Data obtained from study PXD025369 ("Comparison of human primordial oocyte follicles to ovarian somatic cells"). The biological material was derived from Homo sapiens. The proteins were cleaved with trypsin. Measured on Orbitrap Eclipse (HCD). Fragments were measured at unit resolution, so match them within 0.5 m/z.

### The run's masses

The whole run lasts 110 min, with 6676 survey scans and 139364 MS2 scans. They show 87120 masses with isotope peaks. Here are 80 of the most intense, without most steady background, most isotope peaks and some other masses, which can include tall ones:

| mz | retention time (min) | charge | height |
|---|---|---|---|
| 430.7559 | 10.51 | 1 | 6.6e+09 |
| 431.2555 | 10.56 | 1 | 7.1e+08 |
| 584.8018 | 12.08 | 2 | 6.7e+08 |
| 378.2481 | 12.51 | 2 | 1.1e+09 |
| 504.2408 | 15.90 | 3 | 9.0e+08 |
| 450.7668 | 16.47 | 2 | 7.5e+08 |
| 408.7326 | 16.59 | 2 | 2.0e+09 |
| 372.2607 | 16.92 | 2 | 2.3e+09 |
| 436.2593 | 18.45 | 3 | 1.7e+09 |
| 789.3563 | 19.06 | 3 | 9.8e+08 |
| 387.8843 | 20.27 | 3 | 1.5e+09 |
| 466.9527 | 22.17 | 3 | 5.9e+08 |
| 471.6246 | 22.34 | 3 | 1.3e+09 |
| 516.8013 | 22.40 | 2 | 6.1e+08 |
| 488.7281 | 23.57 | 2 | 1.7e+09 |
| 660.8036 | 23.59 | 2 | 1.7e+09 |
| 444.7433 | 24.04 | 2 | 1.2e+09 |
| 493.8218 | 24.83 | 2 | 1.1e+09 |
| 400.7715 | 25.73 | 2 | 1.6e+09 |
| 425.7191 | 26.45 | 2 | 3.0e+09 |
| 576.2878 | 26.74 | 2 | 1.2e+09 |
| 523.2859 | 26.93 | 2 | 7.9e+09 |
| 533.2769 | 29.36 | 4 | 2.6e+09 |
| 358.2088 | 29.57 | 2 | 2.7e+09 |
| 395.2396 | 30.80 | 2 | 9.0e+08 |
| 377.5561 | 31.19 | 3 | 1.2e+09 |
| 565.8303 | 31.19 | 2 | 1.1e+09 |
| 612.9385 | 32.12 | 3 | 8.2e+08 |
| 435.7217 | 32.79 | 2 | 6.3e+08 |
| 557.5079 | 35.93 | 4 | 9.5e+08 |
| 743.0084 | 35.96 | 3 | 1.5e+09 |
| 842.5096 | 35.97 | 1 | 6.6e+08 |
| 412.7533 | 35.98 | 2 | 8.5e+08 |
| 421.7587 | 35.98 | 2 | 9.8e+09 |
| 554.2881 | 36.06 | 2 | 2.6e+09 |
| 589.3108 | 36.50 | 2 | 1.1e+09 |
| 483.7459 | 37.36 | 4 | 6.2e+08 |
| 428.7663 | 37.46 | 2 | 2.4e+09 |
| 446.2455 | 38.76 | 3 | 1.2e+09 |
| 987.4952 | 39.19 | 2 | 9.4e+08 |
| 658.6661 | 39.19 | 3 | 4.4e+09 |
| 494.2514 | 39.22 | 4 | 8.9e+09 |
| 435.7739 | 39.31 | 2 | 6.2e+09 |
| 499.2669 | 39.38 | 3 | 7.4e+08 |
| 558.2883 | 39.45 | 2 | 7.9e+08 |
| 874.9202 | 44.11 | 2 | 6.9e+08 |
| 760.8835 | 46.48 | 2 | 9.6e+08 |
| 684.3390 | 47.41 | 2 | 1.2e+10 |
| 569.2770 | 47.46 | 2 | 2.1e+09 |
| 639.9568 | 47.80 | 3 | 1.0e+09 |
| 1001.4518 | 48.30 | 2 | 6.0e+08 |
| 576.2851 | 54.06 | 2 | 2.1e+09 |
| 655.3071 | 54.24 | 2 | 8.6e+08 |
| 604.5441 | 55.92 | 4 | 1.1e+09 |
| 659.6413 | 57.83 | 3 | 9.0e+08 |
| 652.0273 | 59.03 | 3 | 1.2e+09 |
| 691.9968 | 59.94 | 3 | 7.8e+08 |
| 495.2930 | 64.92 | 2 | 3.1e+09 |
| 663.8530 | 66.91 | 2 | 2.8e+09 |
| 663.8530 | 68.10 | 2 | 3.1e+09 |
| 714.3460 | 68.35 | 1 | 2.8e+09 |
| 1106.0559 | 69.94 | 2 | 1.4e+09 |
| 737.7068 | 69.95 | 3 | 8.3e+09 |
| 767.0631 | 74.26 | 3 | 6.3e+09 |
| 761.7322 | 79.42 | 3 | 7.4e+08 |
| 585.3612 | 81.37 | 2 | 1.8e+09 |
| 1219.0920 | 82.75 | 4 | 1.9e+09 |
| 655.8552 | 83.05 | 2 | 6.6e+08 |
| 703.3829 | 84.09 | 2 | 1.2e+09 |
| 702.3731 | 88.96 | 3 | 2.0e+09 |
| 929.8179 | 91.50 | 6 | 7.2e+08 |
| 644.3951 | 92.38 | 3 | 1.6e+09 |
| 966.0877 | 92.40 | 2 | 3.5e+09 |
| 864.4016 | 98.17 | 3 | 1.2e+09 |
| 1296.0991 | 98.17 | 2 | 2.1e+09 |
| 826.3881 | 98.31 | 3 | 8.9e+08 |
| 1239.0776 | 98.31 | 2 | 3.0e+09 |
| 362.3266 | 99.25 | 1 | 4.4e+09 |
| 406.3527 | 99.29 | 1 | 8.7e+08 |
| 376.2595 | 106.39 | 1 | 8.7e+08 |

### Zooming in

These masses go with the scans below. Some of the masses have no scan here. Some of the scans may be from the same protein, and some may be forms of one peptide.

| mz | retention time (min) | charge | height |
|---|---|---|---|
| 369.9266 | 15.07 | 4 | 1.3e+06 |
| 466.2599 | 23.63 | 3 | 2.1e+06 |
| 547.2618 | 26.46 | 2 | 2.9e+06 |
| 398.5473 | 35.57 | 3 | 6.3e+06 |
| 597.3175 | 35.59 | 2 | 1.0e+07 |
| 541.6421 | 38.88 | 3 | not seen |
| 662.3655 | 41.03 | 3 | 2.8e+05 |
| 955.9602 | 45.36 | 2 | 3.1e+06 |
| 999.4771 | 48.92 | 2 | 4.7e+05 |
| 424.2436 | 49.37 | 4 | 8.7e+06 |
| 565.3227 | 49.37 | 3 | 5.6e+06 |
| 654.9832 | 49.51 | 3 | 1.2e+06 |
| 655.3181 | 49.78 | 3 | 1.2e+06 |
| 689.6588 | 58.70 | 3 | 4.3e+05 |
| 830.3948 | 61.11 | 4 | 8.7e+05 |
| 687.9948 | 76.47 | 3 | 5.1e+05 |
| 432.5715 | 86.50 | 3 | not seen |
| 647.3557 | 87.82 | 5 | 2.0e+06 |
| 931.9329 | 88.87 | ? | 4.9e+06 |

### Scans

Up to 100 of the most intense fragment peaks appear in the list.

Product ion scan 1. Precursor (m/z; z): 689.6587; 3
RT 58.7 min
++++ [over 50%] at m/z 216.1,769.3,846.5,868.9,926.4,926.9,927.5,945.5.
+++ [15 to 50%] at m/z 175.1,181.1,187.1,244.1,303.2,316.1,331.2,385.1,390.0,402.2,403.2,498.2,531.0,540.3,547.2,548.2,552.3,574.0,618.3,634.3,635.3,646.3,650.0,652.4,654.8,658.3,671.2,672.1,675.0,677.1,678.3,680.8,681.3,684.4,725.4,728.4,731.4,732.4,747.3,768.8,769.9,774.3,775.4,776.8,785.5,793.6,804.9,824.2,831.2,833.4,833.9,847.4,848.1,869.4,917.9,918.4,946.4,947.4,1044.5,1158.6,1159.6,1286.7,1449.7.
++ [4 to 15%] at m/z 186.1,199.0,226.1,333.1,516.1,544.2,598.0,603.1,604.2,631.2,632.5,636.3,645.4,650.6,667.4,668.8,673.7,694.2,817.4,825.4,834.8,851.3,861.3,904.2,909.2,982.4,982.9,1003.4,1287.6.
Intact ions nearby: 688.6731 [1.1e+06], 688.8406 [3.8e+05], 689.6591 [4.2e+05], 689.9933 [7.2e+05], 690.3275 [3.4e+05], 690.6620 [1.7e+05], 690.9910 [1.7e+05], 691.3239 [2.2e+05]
Sequence: SQDAESYQNVVDLAEDRK
Reliability: high, 99%
Annotation: y(16) 2+ (926.4); y(8) (945.5); y(7) (846.5); b(2) (216.1); y(13) 2+ (769.3); y(15) 2+ (868.9); y(7) isotope (847.4); y(6) (731.4); y(10) (1158.6); b(3) (331.2); y(14) 2+ (833.4); y(10) isotope (1159.6); y(8) isotope (946.4); b(6) or y(5) (618.3); y(4) (547.2); y(6) isotope (732.4); y(9) (1044.5); b(4) (402.2); y(12) 2+ or b(13) 2+ (725.4); b(4)-NH3 (385.1); y(11) (1286.7); y(2) (303.2); b(13) or y(12) (1449.7); b(12) 2+ (668.8); y(11) isotope (1287.6)

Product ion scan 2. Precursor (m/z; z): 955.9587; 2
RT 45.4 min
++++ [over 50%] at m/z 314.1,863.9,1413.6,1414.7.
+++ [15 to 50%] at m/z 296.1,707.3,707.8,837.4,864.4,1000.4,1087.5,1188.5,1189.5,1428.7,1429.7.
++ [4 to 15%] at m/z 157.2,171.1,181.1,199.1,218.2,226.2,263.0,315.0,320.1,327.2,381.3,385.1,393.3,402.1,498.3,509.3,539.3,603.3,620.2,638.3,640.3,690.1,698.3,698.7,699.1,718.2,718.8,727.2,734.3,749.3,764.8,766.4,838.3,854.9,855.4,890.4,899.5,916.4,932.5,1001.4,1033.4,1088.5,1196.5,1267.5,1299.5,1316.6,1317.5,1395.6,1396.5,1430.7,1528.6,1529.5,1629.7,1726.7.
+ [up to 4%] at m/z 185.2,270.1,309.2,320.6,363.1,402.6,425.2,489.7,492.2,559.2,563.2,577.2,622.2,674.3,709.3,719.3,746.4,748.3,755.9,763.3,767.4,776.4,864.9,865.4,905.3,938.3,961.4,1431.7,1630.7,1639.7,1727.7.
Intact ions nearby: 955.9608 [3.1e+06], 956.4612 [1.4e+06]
Sequence: LAPTDPQTSYAQEQYAK
Reliability: high, 99%
Annotation: y(12) (1413.6); y(15) 2+ (863.9); y(12) isotope (1414.7); y(9) (1087.5); y(10) (1188.5); y(12) 2+ (707.3); y(7) (837.4); y(8) (1000.4); y(10) isotope (1189.5); y(13) (1528.6); y(6) (766.4); y(9) isotope (1088.5); y(5) (638.3); y(15)-H2O 2+ or y(15)-NH3 2+ (855.4); y(16) 2+ (899.5); y(11) (1316.6); y(2) (218.2); y(4) (509.3); y(14) (1629.7); y(8) isotope (1001.4); y(3) (381.3); y(13) isotope (1529.5); y(13) 2+ (764.8); y(7) isotope (838.3); y(15) (1726.7); y(11)-NH3 (1299.5); y(12)-H2O (1395.6); y(11) isotope (1317.5); y(6)-NH3 (749.3); b(5) (498.3); a(2) (157.2); y(5)-H2O (620.2); y(6) isotope (767.4); b(2) (185.2); y(14) isotope (1630.7); y(6)-H2O (748.3); y(15) isotope (1727.7); y(3)-H2O (363.1); b(6)-H2O (577.2)

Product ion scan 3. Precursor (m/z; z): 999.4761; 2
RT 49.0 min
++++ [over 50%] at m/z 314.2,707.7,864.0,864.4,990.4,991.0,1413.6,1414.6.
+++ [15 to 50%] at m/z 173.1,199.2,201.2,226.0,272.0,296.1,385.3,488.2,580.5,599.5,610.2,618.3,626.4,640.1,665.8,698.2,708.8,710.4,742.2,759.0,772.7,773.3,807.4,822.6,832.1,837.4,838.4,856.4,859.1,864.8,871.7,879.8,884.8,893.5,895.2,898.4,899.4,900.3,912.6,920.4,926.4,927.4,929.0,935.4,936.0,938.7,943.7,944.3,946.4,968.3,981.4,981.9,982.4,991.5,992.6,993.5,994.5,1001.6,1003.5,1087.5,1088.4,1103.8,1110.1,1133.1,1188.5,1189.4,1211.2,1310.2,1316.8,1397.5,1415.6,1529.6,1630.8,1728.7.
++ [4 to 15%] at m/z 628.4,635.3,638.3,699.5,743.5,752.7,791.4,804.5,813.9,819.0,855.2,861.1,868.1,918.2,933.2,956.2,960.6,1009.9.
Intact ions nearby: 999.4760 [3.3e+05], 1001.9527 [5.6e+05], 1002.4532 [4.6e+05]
Relative to scan 2, the neutral mass is about 87.03 Da heavier. Shared peaks include that scan's y(5), y(7), y(9), y(10), y(12), y(12) 2+ and y(15) 2+. Moved by the same mass: scan 2's b(2) to 272.0 (b(3) here).
Sequence: SLAPTDPQTSYAQEQYAK
Reliability: high, 99%
Annotation: y(12) (1413.6); y(12) isotope (1414.6); y(15) 2+ (864.4); precursor-H2O 2+ (990.4); y(12) 2+ (707.7); y(9) (1087.5); y(7) (837.4); b(2) (201.2); a(2) (173.1); b(10)-NH3 (981.4); y(10) (1188.5); b(3) (272.0); y(7) isotope (838.4); b(9)-H2O (893.5); y(9) isotope (1088.4); y(5) (638.3); y(17) 2+ (956.2)

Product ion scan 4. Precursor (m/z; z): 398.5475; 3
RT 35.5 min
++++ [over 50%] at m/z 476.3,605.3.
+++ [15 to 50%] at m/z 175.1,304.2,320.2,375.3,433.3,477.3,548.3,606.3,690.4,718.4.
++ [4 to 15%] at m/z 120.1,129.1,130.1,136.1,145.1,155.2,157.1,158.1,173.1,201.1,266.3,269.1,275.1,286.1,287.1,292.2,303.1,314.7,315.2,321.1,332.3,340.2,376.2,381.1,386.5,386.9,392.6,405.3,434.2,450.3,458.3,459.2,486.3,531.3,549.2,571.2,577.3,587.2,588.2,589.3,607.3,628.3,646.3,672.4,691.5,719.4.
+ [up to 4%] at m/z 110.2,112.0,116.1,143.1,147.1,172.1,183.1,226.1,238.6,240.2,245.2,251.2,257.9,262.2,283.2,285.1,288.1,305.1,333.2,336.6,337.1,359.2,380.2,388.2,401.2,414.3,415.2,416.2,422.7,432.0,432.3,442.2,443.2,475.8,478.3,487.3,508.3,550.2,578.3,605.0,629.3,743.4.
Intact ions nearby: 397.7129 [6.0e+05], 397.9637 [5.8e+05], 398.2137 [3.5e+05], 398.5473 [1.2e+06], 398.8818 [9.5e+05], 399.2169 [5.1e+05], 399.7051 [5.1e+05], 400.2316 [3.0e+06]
Sequence: RYLDGLTAER
Reliability: high, 99%
Annotation: y(4) (476.3); b(5) (605.3); y(3) (375.3); b(4) (548.3); b(5) isotope (606.3); y(1) (175.1); y(4) isotope (477.3); y(2) (304.2); b(3) (433.3); b(2) (320.2); b(6) (718.4); b(4) isotope (549.2); y(3) isotope (376.2); y(7) 2+ (381.1); a(3) (405.3); precursor-H2O 3+ (392.6); y(4)-H2O (458.3); immonium Y (136.1); b(6) isotope (719.4); a(1) (129.1); a(2) (292.2); b(3) isotope (434.2)

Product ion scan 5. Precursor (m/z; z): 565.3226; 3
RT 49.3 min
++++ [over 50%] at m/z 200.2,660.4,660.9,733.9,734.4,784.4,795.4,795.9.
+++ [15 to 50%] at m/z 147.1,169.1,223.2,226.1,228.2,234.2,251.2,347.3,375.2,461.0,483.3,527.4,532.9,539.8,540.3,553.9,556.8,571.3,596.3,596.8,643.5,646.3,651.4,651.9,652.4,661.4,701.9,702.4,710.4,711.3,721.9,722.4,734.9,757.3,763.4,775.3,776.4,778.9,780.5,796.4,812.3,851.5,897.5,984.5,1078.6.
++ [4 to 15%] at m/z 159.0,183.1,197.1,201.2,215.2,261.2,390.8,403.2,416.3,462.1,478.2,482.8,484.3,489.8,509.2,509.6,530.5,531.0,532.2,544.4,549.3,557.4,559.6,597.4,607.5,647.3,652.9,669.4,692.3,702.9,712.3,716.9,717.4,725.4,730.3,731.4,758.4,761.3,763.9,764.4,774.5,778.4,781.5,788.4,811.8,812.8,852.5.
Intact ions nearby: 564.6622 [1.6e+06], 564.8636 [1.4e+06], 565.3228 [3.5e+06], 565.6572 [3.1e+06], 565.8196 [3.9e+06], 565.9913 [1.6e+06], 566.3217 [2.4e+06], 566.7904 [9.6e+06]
Sequence: NLM[Oxidation]QLNLAHNILRK
Reliability: high, 99%
Annotation: y(12) 2+ (733.9); a(2) (200.2); y(11) 2+ (660.4); y(10) 2+ (596.3); y(6) (780.5); y(13) 3+ (527.4); y(5) (643.5); y(1) (147.1); b(2) (228.2); y(7) (851.5); y(9) 2+ (539.8); y(9) (1078.6); b(3) (375.2); precursor-H2O 3+ (559.6); b(6) (730.3); y(6) isotope (781.5); b(13) 2+ (774.5); y(7) isotope (852.5); y(8) 2+ (482.8); y(3) (416.3)

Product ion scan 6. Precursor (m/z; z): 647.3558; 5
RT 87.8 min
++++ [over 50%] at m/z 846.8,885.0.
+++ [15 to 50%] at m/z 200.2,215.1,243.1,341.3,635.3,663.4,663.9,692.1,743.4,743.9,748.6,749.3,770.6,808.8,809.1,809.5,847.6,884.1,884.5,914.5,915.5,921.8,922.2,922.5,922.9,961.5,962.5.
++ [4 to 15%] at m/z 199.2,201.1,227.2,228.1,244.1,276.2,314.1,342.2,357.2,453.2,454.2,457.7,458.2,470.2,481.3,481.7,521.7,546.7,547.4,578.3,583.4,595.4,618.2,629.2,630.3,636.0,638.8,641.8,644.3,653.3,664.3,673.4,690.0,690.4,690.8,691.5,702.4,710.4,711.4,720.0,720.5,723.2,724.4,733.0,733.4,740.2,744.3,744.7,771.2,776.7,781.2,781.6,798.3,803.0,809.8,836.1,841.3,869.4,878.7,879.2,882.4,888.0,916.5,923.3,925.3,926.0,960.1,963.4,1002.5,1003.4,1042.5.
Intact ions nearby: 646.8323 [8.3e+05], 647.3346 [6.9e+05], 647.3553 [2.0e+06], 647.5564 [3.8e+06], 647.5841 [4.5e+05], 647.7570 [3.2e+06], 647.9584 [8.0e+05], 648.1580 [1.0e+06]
Sequence: LENLLLLDLQHNRLSDGVFKPDTFHGLK
Reliability: high, 99%
Annotation: y(22) 3+ (846.8); y(8) (914.5); y(24) 3+ (922.2); y(23) 3+ (884.5); a(2) (215.1); b(2) (243.1); y(8) isotope (915.5); y(20) 3+ (770.6); b(7) (809.5); b(3) (357.2); y(8) 2+ (457.7); y(12) 2+ (673.4); b(4) (470.2); y(6) (702.4); y(4) (454.2); y(9) (1042.5); b(4)-NH3 (453.2)

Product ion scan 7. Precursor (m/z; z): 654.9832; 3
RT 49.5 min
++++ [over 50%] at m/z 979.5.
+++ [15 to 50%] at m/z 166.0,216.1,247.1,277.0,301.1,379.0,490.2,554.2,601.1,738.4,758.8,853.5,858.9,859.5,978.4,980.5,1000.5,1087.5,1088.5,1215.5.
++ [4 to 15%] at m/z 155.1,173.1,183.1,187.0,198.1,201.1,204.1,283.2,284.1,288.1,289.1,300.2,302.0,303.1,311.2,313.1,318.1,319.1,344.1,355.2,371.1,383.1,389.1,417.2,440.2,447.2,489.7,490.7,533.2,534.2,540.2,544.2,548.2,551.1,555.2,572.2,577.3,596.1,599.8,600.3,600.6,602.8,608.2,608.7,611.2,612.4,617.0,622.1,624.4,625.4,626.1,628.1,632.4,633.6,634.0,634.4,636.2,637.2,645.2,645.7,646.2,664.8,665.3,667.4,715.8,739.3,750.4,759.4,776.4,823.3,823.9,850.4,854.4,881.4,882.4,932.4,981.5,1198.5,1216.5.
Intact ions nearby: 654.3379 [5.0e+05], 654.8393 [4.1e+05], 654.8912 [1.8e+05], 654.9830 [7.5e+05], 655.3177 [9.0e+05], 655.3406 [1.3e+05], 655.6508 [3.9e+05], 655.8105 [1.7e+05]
Sequence: VM[Oxidation]AESTIQSFDAINHQR
Reliability: high, 99%
Annotation: y(15) 2+ (858.9); y(9) (1087.5); y(7) (853.5); y(10) (1215.5); y(6) (738.4); b(2) (247.1); y(4) (554.2); y(8) (1000.5); y(9) isotope (1088.5); y(13) 2+ (758.8); y(10) isotope (1216.5); y(14) 2+ (823.9); y(11) 2+ (665.3); y(5) (667.4); y(2) (303.1); b(3)-H2O (300.2); y(7) isotope (854.4); y(4) isotope (555.2); b(4) (447.2); b(3) (318.1); y(3) (440.2); y(9) 2+ (544.2); y(6) isotope (739.3); y(10) 2+ (608.2); y(16) 2+ (932.4)

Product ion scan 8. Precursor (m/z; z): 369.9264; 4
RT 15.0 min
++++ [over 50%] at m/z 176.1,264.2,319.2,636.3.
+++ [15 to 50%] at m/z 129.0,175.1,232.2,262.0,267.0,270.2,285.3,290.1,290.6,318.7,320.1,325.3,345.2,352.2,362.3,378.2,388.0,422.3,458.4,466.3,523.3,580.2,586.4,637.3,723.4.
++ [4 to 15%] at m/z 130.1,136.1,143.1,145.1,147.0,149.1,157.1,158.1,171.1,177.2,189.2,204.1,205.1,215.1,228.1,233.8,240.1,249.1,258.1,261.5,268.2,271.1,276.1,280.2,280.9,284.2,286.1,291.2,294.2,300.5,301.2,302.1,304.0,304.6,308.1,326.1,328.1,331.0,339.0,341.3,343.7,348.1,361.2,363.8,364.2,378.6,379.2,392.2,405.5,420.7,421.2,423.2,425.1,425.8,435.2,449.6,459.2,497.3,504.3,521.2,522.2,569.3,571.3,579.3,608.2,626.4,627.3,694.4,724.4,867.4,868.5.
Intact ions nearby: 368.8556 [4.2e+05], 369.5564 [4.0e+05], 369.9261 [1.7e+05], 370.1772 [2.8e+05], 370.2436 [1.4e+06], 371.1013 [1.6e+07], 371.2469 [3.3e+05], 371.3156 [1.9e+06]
Sequence: RHGGGGGGFGGGGFGSR
Reliability: high, 99%
Annotation: b(3) 2+ (176.1); y(3) (319.2); b(8) (636.3); b(8) 2+ (318.7); y(7) (637.3); y(1) (175.1); y(4) (466.3); y(6) or b(14) 2+ (580.2); y(5) (523.3); y(1)-NH3 (158.1); b(10) 2+ (420.7); b(15) 2+ (608.2); y(10) 2+ or b(11) 2+ (449.6); y(8) (694.4); y(3)-NH3 (302.1); b(9) 2+ (392.2); y(1)-H2O (157.1); b(2) (294.2); b(7) (579.3); b(6)-H2O (504.3); y(3)-H2O (301.2)

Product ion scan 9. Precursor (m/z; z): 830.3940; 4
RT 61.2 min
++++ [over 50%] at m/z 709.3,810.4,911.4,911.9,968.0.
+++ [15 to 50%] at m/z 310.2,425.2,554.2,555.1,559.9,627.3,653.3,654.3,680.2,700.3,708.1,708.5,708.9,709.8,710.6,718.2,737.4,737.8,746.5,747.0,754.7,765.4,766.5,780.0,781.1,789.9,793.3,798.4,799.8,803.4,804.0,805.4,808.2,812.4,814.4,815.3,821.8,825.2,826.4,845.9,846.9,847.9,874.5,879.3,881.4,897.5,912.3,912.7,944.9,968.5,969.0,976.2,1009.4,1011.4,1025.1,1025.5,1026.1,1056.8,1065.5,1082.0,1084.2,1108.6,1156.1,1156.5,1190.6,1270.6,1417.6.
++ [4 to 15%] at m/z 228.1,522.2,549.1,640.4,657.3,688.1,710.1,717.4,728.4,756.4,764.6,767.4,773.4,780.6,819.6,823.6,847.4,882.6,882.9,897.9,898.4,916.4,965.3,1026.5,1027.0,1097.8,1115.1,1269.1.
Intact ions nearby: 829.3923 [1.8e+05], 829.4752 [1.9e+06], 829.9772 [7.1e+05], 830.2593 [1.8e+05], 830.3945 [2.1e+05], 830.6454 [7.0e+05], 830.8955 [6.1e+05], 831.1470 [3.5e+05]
Sequence: RYLDGLTAERTSQNSELNNM[Oxidation]QDLVEDYK
Reliability: high, 99%
Annotation: b(16) 2+ (911.4); y(20) 3+ (810.4); b(17) 2+ (968.0); b(18) 2+ (1025.1); y(8) (1009.4); y(2) (310.2); y(4) (554.2); y(7) (881.4); b(15) 2+ (846.9); y(6) (766.5); b(14) 2+ (803.4); b(13) 2+ (746.5); y(3) (425.2); b(6)-H2O (700.3); y(10) (1270.6); b(19) 2+ (1082.0); y(5) (653.3); y(9) (1156.5); b(7) (819.6); y(7) isotope (882.6); y(6) isotope (767.4)

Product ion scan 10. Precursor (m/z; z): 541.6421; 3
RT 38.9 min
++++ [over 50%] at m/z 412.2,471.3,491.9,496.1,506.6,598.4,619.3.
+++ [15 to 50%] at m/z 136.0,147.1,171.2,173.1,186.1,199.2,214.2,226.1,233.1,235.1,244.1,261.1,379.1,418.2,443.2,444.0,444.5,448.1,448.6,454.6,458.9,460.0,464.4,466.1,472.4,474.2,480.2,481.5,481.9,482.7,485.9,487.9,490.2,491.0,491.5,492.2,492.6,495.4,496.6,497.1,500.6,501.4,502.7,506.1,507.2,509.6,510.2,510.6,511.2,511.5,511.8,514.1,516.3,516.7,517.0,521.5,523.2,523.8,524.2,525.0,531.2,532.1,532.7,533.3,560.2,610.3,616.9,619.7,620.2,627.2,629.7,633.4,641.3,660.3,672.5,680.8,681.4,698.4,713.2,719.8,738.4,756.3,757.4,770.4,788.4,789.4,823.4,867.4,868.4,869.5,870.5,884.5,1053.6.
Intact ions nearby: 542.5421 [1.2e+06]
Sequence: DFQLRQPPAVPARK
Reliability: high, 99%
Annotation: y(4) (471.3); b(8) 2+ (491.9); y(9) 2+ (482.7); b(6) (788.4); b(5) (660.3); y(8) 2+ (418.2); y(12) 2+ (680.8); y(7) (738.4); a(2) (235.1); y(1) (147.1); y(4) isotope (472.4); y(10) 2+ (560.2); b(9) (1053.6); y(6) (641.3); b(7) 2+ (443.2); b(6) isotope (789.4); b(6)-H2O (770.4)

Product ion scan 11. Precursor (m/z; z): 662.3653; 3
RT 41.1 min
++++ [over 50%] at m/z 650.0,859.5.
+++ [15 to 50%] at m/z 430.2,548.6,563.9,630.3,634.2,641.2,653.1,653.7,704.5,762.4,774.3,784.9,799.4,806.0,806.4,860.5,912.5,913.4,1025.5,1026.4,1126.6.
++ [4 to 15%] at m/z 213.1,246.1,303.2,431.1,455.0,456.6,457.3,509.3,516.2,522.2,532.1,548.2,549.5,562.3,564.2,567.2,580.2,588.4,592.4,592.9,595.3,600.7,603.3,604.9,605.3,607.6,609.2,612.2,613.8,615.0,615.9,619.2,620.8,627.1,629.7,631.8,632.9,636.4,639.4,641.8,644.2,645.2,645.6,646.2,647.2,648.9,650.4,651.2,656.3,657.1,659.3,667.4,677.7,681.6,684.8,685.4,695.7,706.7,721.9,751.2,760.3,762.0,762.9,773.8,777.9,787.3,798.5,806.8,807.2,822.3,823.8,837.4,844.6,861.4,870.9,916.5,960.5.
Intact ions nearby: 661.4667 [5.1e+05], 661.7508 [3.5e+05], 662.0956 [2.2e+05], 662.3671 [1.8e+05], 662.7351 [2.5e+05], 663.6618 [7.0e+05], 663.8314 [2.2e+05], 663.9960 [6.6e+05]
Sequence: RPVTSEELLTPGAPYARK
Reliability: high, 99%
Annotation: y(8) (859.5); b(12) 2+ (641.2); b(8) (912.5); y(8) isotope (860.5); b(7) (799.4); b(15) 2+ (806.4); b(10) (1126.6); b(10) 2+ (563.9); b(9) (1025.5); b(8) isotope (913.4); y(7) (762.4); y(9) (960.5); y(2) (303.2)

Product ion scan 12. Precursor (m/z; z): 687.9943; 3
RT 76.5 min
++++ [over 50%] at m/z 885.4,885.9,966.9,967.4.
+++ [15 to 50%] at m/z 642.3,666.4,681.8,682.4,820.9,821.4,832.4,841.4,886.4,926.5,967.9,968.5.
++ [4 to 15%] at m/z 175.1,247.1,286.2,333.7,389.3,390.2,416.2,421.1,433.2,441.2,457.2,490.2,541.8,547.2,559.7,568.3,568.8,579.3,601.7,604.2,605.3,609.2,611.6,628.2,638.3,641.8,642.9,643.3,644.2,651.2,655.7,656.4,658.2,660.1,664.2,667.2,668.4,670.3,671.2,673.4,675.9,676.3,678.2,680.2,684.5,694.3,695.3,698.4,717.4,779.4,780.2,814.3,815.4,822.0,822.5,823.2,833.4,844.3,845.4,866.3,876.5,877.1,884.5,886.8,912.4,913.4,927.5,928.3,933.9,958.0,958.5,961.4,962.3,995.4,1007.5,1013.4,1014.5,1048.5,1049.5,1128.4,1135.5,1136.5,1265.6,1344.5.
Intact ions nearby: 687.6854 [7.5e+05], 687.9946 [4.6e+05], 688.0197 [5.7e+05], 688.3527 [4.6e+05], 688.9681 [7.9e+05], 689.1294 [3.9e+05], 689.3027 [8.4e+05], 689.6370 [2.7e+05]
Sequence: DFRQFFATSEDLNTNQK picked at isotope +1
Reliability: high, 99%
Annotation: a(5) (666.4); precursor-H2O 3+ (681.8); y(7) (832.4); b(6) (841.4); b(5) (694.3); y(6) (717.4); y(5) (604.2); b(7) (912.4); y(9) (1048.5); b(5)-H2O (676.3); y(8) (961.4); y(12) 2+ (684.5); y(7) isotope (833.4); a(7) (884.5); b(5) isotope (695.3); y(8) isotope (962.3); y(9) isotope (1049.5); y(7)-H2O (814.3); b(8) (1013.4); b(4) (547.2); b(16) 2+ (958.0); y(4) (490.2); b(11) (1344.5); y(3) (389.3); y(5) isotope (605.3)

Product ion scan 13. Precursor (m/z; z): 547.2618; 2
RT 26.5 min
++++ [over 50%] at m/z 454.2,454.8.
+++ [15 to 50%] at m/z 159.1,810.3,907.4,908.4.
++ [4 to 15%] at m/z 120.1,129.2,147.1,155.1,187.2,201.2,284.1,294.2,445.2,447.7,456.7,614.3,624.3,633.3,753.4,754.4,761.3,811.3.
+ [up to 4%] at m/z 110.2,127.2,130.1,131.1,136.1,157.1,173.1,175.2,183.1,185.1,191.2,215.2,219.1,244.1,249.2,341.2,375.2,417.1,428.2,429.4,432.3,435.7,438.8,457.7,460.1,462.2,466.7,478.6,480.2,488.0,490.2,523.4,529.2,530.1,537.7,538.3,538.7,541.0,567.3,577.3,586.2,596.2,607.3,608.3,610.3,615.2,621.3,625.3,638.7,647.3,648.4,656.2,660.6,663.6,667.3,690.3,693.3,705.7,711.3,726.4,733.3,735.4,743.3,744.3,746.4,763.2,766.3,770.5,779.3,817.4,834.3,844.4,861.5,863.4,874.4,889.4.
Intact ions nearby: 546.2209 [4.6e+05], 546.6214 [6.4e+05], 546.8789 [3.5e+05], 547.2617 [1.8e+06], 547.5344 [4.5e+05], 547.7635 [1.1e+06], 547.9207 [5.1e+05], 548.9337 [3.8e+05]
Sequence: SVPGEGSGEFK
Reliability: high, 99%
Annotation: y(9) 2+ (454.2); y(9) (907.4); y(8) (810.3); a(2) (159.1); y(9) isotope (908.4); y(8) isotope (811.3); y(6) (624.3); y(2) (294.2); y(7) (753.4); b(7) (614.3); b(2) (187.2); y(1) (147.1); y(1)-H2O (129.2); b(3) (284.1); y(7) isotope (754.4); immonium F (120.1); y(6) isotope (625.3); y(6)-NH3 (607.3); b(7)-H2O (596.2); y(5) (567.3); b(4) (341.2); y(9)-H2O (889.4); y(4) (480.2); b(7) isotope (615.2)

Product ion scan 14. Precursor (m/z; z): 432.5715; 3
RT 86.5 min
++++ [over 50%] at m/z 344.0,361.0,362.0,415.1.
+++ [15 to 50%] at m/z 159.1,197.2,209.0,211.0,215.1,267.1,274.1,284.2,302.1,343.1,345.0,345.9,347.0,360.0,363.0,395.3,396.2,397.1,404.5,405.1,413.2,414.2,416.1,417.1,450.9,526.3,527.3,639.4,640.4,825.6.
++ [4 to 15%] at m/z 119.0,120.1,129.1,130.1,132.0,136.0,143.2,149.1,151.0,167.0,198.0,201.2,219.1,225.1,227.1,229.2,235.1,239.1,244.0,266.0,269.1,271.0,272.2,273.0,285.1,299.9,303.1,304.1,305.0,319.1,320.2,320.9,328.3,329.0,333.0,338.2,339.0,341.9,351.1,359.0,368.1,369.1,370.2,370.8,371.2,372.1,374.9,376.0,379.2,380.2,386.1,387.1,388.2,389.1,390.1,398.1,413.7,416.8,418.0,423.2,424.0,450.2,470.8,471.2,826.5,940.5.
Sequence: ELIDWLIEHK
Reliability: high, 99%
Annotation: y(5) (639.4); y(2) (284.2); y(4) (526.3); y(3) (413.2); immonium W (159.1); a(2) (215.1); y(5) isotope (640.4); y(6) (825.6); y(2)-NH3 (267.1); y(7) 2+ (470.8); y(7) (940.5); y(1)-H2O (129.1); b(4) (471.2); y(6) isotope (826.5); b(2)-H2O (225.1); a(3) (328.3); b(3)-H2O (338.2)

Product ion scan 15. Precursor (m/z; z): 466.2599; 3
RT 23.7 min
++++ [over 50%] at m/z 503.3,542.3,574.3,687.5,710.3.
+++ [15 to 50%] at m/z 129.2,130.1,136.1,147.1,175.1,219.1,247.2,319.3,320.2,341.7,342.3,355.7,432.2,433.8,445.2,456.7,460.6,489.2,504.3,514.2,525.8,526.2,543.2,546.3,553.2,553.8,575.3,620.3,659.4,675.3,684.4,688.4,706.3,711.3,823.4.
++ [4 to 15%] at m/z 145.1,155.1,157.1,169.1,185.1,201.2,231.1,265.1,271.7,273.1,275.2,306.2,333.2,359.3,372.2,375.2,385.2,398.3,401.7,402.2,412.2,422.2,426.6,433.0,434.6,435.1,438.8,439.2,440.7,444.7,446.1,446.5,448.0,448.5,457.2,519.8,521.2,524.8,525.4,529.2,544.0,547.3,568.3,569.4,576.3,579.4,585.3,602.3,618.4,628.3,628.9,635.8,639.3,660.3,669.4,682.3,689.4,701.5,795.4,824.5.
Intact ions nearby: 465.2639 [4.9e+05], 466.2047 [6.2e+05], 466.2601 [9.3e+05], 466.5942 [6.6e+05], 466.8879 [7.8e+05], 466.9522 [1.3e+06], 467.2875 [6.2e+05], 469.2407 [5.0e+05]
Sequence: AAERNPALAGSAIR
Reliability: high, 99%
Annotation: y(6) (574.3); y(7) (687.5); y(5) (503.3); b(7) (710.3); b(5) (542.3); b(12)-H2O 2+ (546.3); y(6) isotope (575.3); b(7) isotope (711.3); y(7) isotope (688.4); y(5) isotope (504.3); y(3)-NH3 (342.3); b(5) isotope (543.2); b(7) 2+ (355.7); b(8) (823.4); y(1) (175.1); b(11) 2+ (519.8); b(6) (639.3); y(1)-H2O (157.1); b(8) 2+ (412.2); b(8) isotope (824.5); y(3) (359.3); b(5) 2+ (271.7)

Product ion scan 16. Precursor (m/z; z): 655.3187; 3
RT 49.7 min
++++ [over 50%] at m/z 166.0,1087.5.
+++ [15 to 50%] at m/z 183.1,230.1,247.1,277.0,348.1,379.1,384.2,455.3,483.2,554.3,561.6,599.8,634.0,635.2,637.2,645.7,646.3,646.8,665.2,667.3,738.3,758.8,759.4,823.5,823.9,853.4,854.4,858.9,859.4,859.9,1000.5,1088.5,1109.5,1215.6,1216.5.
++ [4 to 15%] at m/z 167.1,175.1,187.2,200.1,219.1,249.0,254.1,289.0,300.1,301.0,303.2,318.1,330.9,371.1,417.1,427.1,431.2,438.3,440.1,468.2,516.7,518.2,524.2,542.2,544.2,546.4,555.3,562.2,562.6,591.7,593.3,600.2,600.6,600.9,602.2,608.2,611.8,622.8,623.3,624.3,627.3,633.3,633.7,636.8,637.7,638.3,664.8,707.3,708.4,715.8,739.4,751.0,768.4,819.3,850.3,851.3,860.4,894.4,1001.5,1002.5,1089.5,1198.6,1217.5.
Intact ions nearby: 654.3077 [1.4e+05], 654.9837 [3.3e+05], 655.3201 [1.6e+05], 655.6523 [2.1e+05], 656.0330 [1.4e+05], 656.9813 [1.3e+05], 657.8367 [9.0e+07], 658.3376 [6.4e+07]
Sequence: VM[Oxidation]AESTIQSFDAINHQR picked at isotope +1
Reliability: high, 99%
Annotation: y(9) (1087.5); y(15) 2+ (859.4); y(7) (853.4); y(10) (1215.6); y(4) (554.3); y(9) isotope (1088.5); b(2) (247.1); y(8) (1000.5); y(10) isotope (1216.5); y(13) 2+ (758.8); y(7) isotope (854.4); y(5) (667.3); y(14) 2+ (823.5); y(10) 2+ (608.2); b(3) (318.1); y(4) isotope (555.3); a(2) (219.1); y(8) isotope (1001.5); y(1) (175.1); y(2) (303.2); y(9) 2+ (544.2); y(11) 2+ (664.8)

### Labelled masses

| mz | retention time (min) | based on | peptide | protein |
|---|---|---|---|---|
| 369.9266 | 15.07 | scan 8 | RHGGGGGGFGGGGFGSR | KRT2 (or a close relative), a contaminant |
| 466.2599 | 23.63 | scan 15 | AAERNPALAGSAIR | PEG3 |
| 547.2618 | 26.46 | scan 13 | SVPGEGSGEFK | PEG3 |
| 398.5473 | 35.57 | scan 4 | RYLDGLTAER | KRT2 (or a close relative), a contaminant |
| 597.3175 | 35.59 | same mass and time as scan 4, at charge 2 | RYLDGLTAER | KRT2 (or a close relative), a contaminant |
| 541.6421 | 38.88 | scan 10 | DFQLRQPPAVPARK | DAB2 |
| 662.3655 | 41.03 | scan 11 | RPVTSEELLTPGAPYARK | DEPTOR |
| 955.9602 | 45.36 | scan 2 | LAPTDPQTSYAQEQYAK | PEG3 |
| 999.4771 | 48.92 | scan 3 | SLAPTDPQTSYAQEQYAK | PEG3 |
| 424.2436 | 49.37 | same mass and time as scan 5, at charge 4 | NLM[Oxidation]QLNLAHNILRK | PRELP |
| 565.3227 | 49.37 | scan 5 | NLM[Oxidation]QLNLAHNILRK | PRELP |
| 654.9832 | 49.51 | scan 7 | VM[Oxidation]AESTIQSFDAINHQR | PEG3 |
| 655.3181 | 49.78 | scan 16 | VM[Oxidation]AESTIQSFDAINHQR picked at isotope +1 | PEG3 |
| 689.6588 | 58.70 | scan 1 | SQDAESYQNVVDLAEDRK | PEG3 (or a close relative) |
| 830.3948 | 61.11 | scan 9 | RYLDGLTAERTSQNSELNNM[Oxidation]QDLVEDYK | KRT2 (or a close relative), a contaminant |
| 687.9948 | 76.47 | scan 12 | DFRQFFATSEDLNTNQK picked at isotope +1 | PEG3 |
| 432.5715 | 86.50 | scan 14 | ELIDWLIEHK | DEPTOR |
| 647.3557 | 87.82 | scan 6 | LENLLLLDLQHNRLSDGVFKPDTFHGLK | PRELP |
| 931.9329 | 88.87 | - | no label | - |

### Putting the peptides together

- Scans 1, 2, 3, 7, 12, 13, 15 and 16: 7 peptides of Paternally-expressed gene 3 protein (PEG3, Q9GZU2). These scans cover residues 222-239, 801-817, 907-917, 1009-1026, 1035-1051 and 1213-1226 of its 1588 residues. 1 of the peptides could also come from a close relative.
- Scans 4, 8 and 9: 3 peptides of Keratin, type II cytoskeletal 2 epidermal (KRT2, P35908), a common contaminant. These scans cover residues 45-61 and 238-265 of its 639 residues.
- Scans 5 and 6: 2 peptides of Prolargin (PRELP, P51888). These scans cover residues 194-235 of its 382 residues.
- Scans 11 and 14: 2 peptides of DEP domain-containing mTOR-interacting protein (DEPTOR, Q8TB45). These scans cover residues 68-77 and 312-329 of its 409 residues.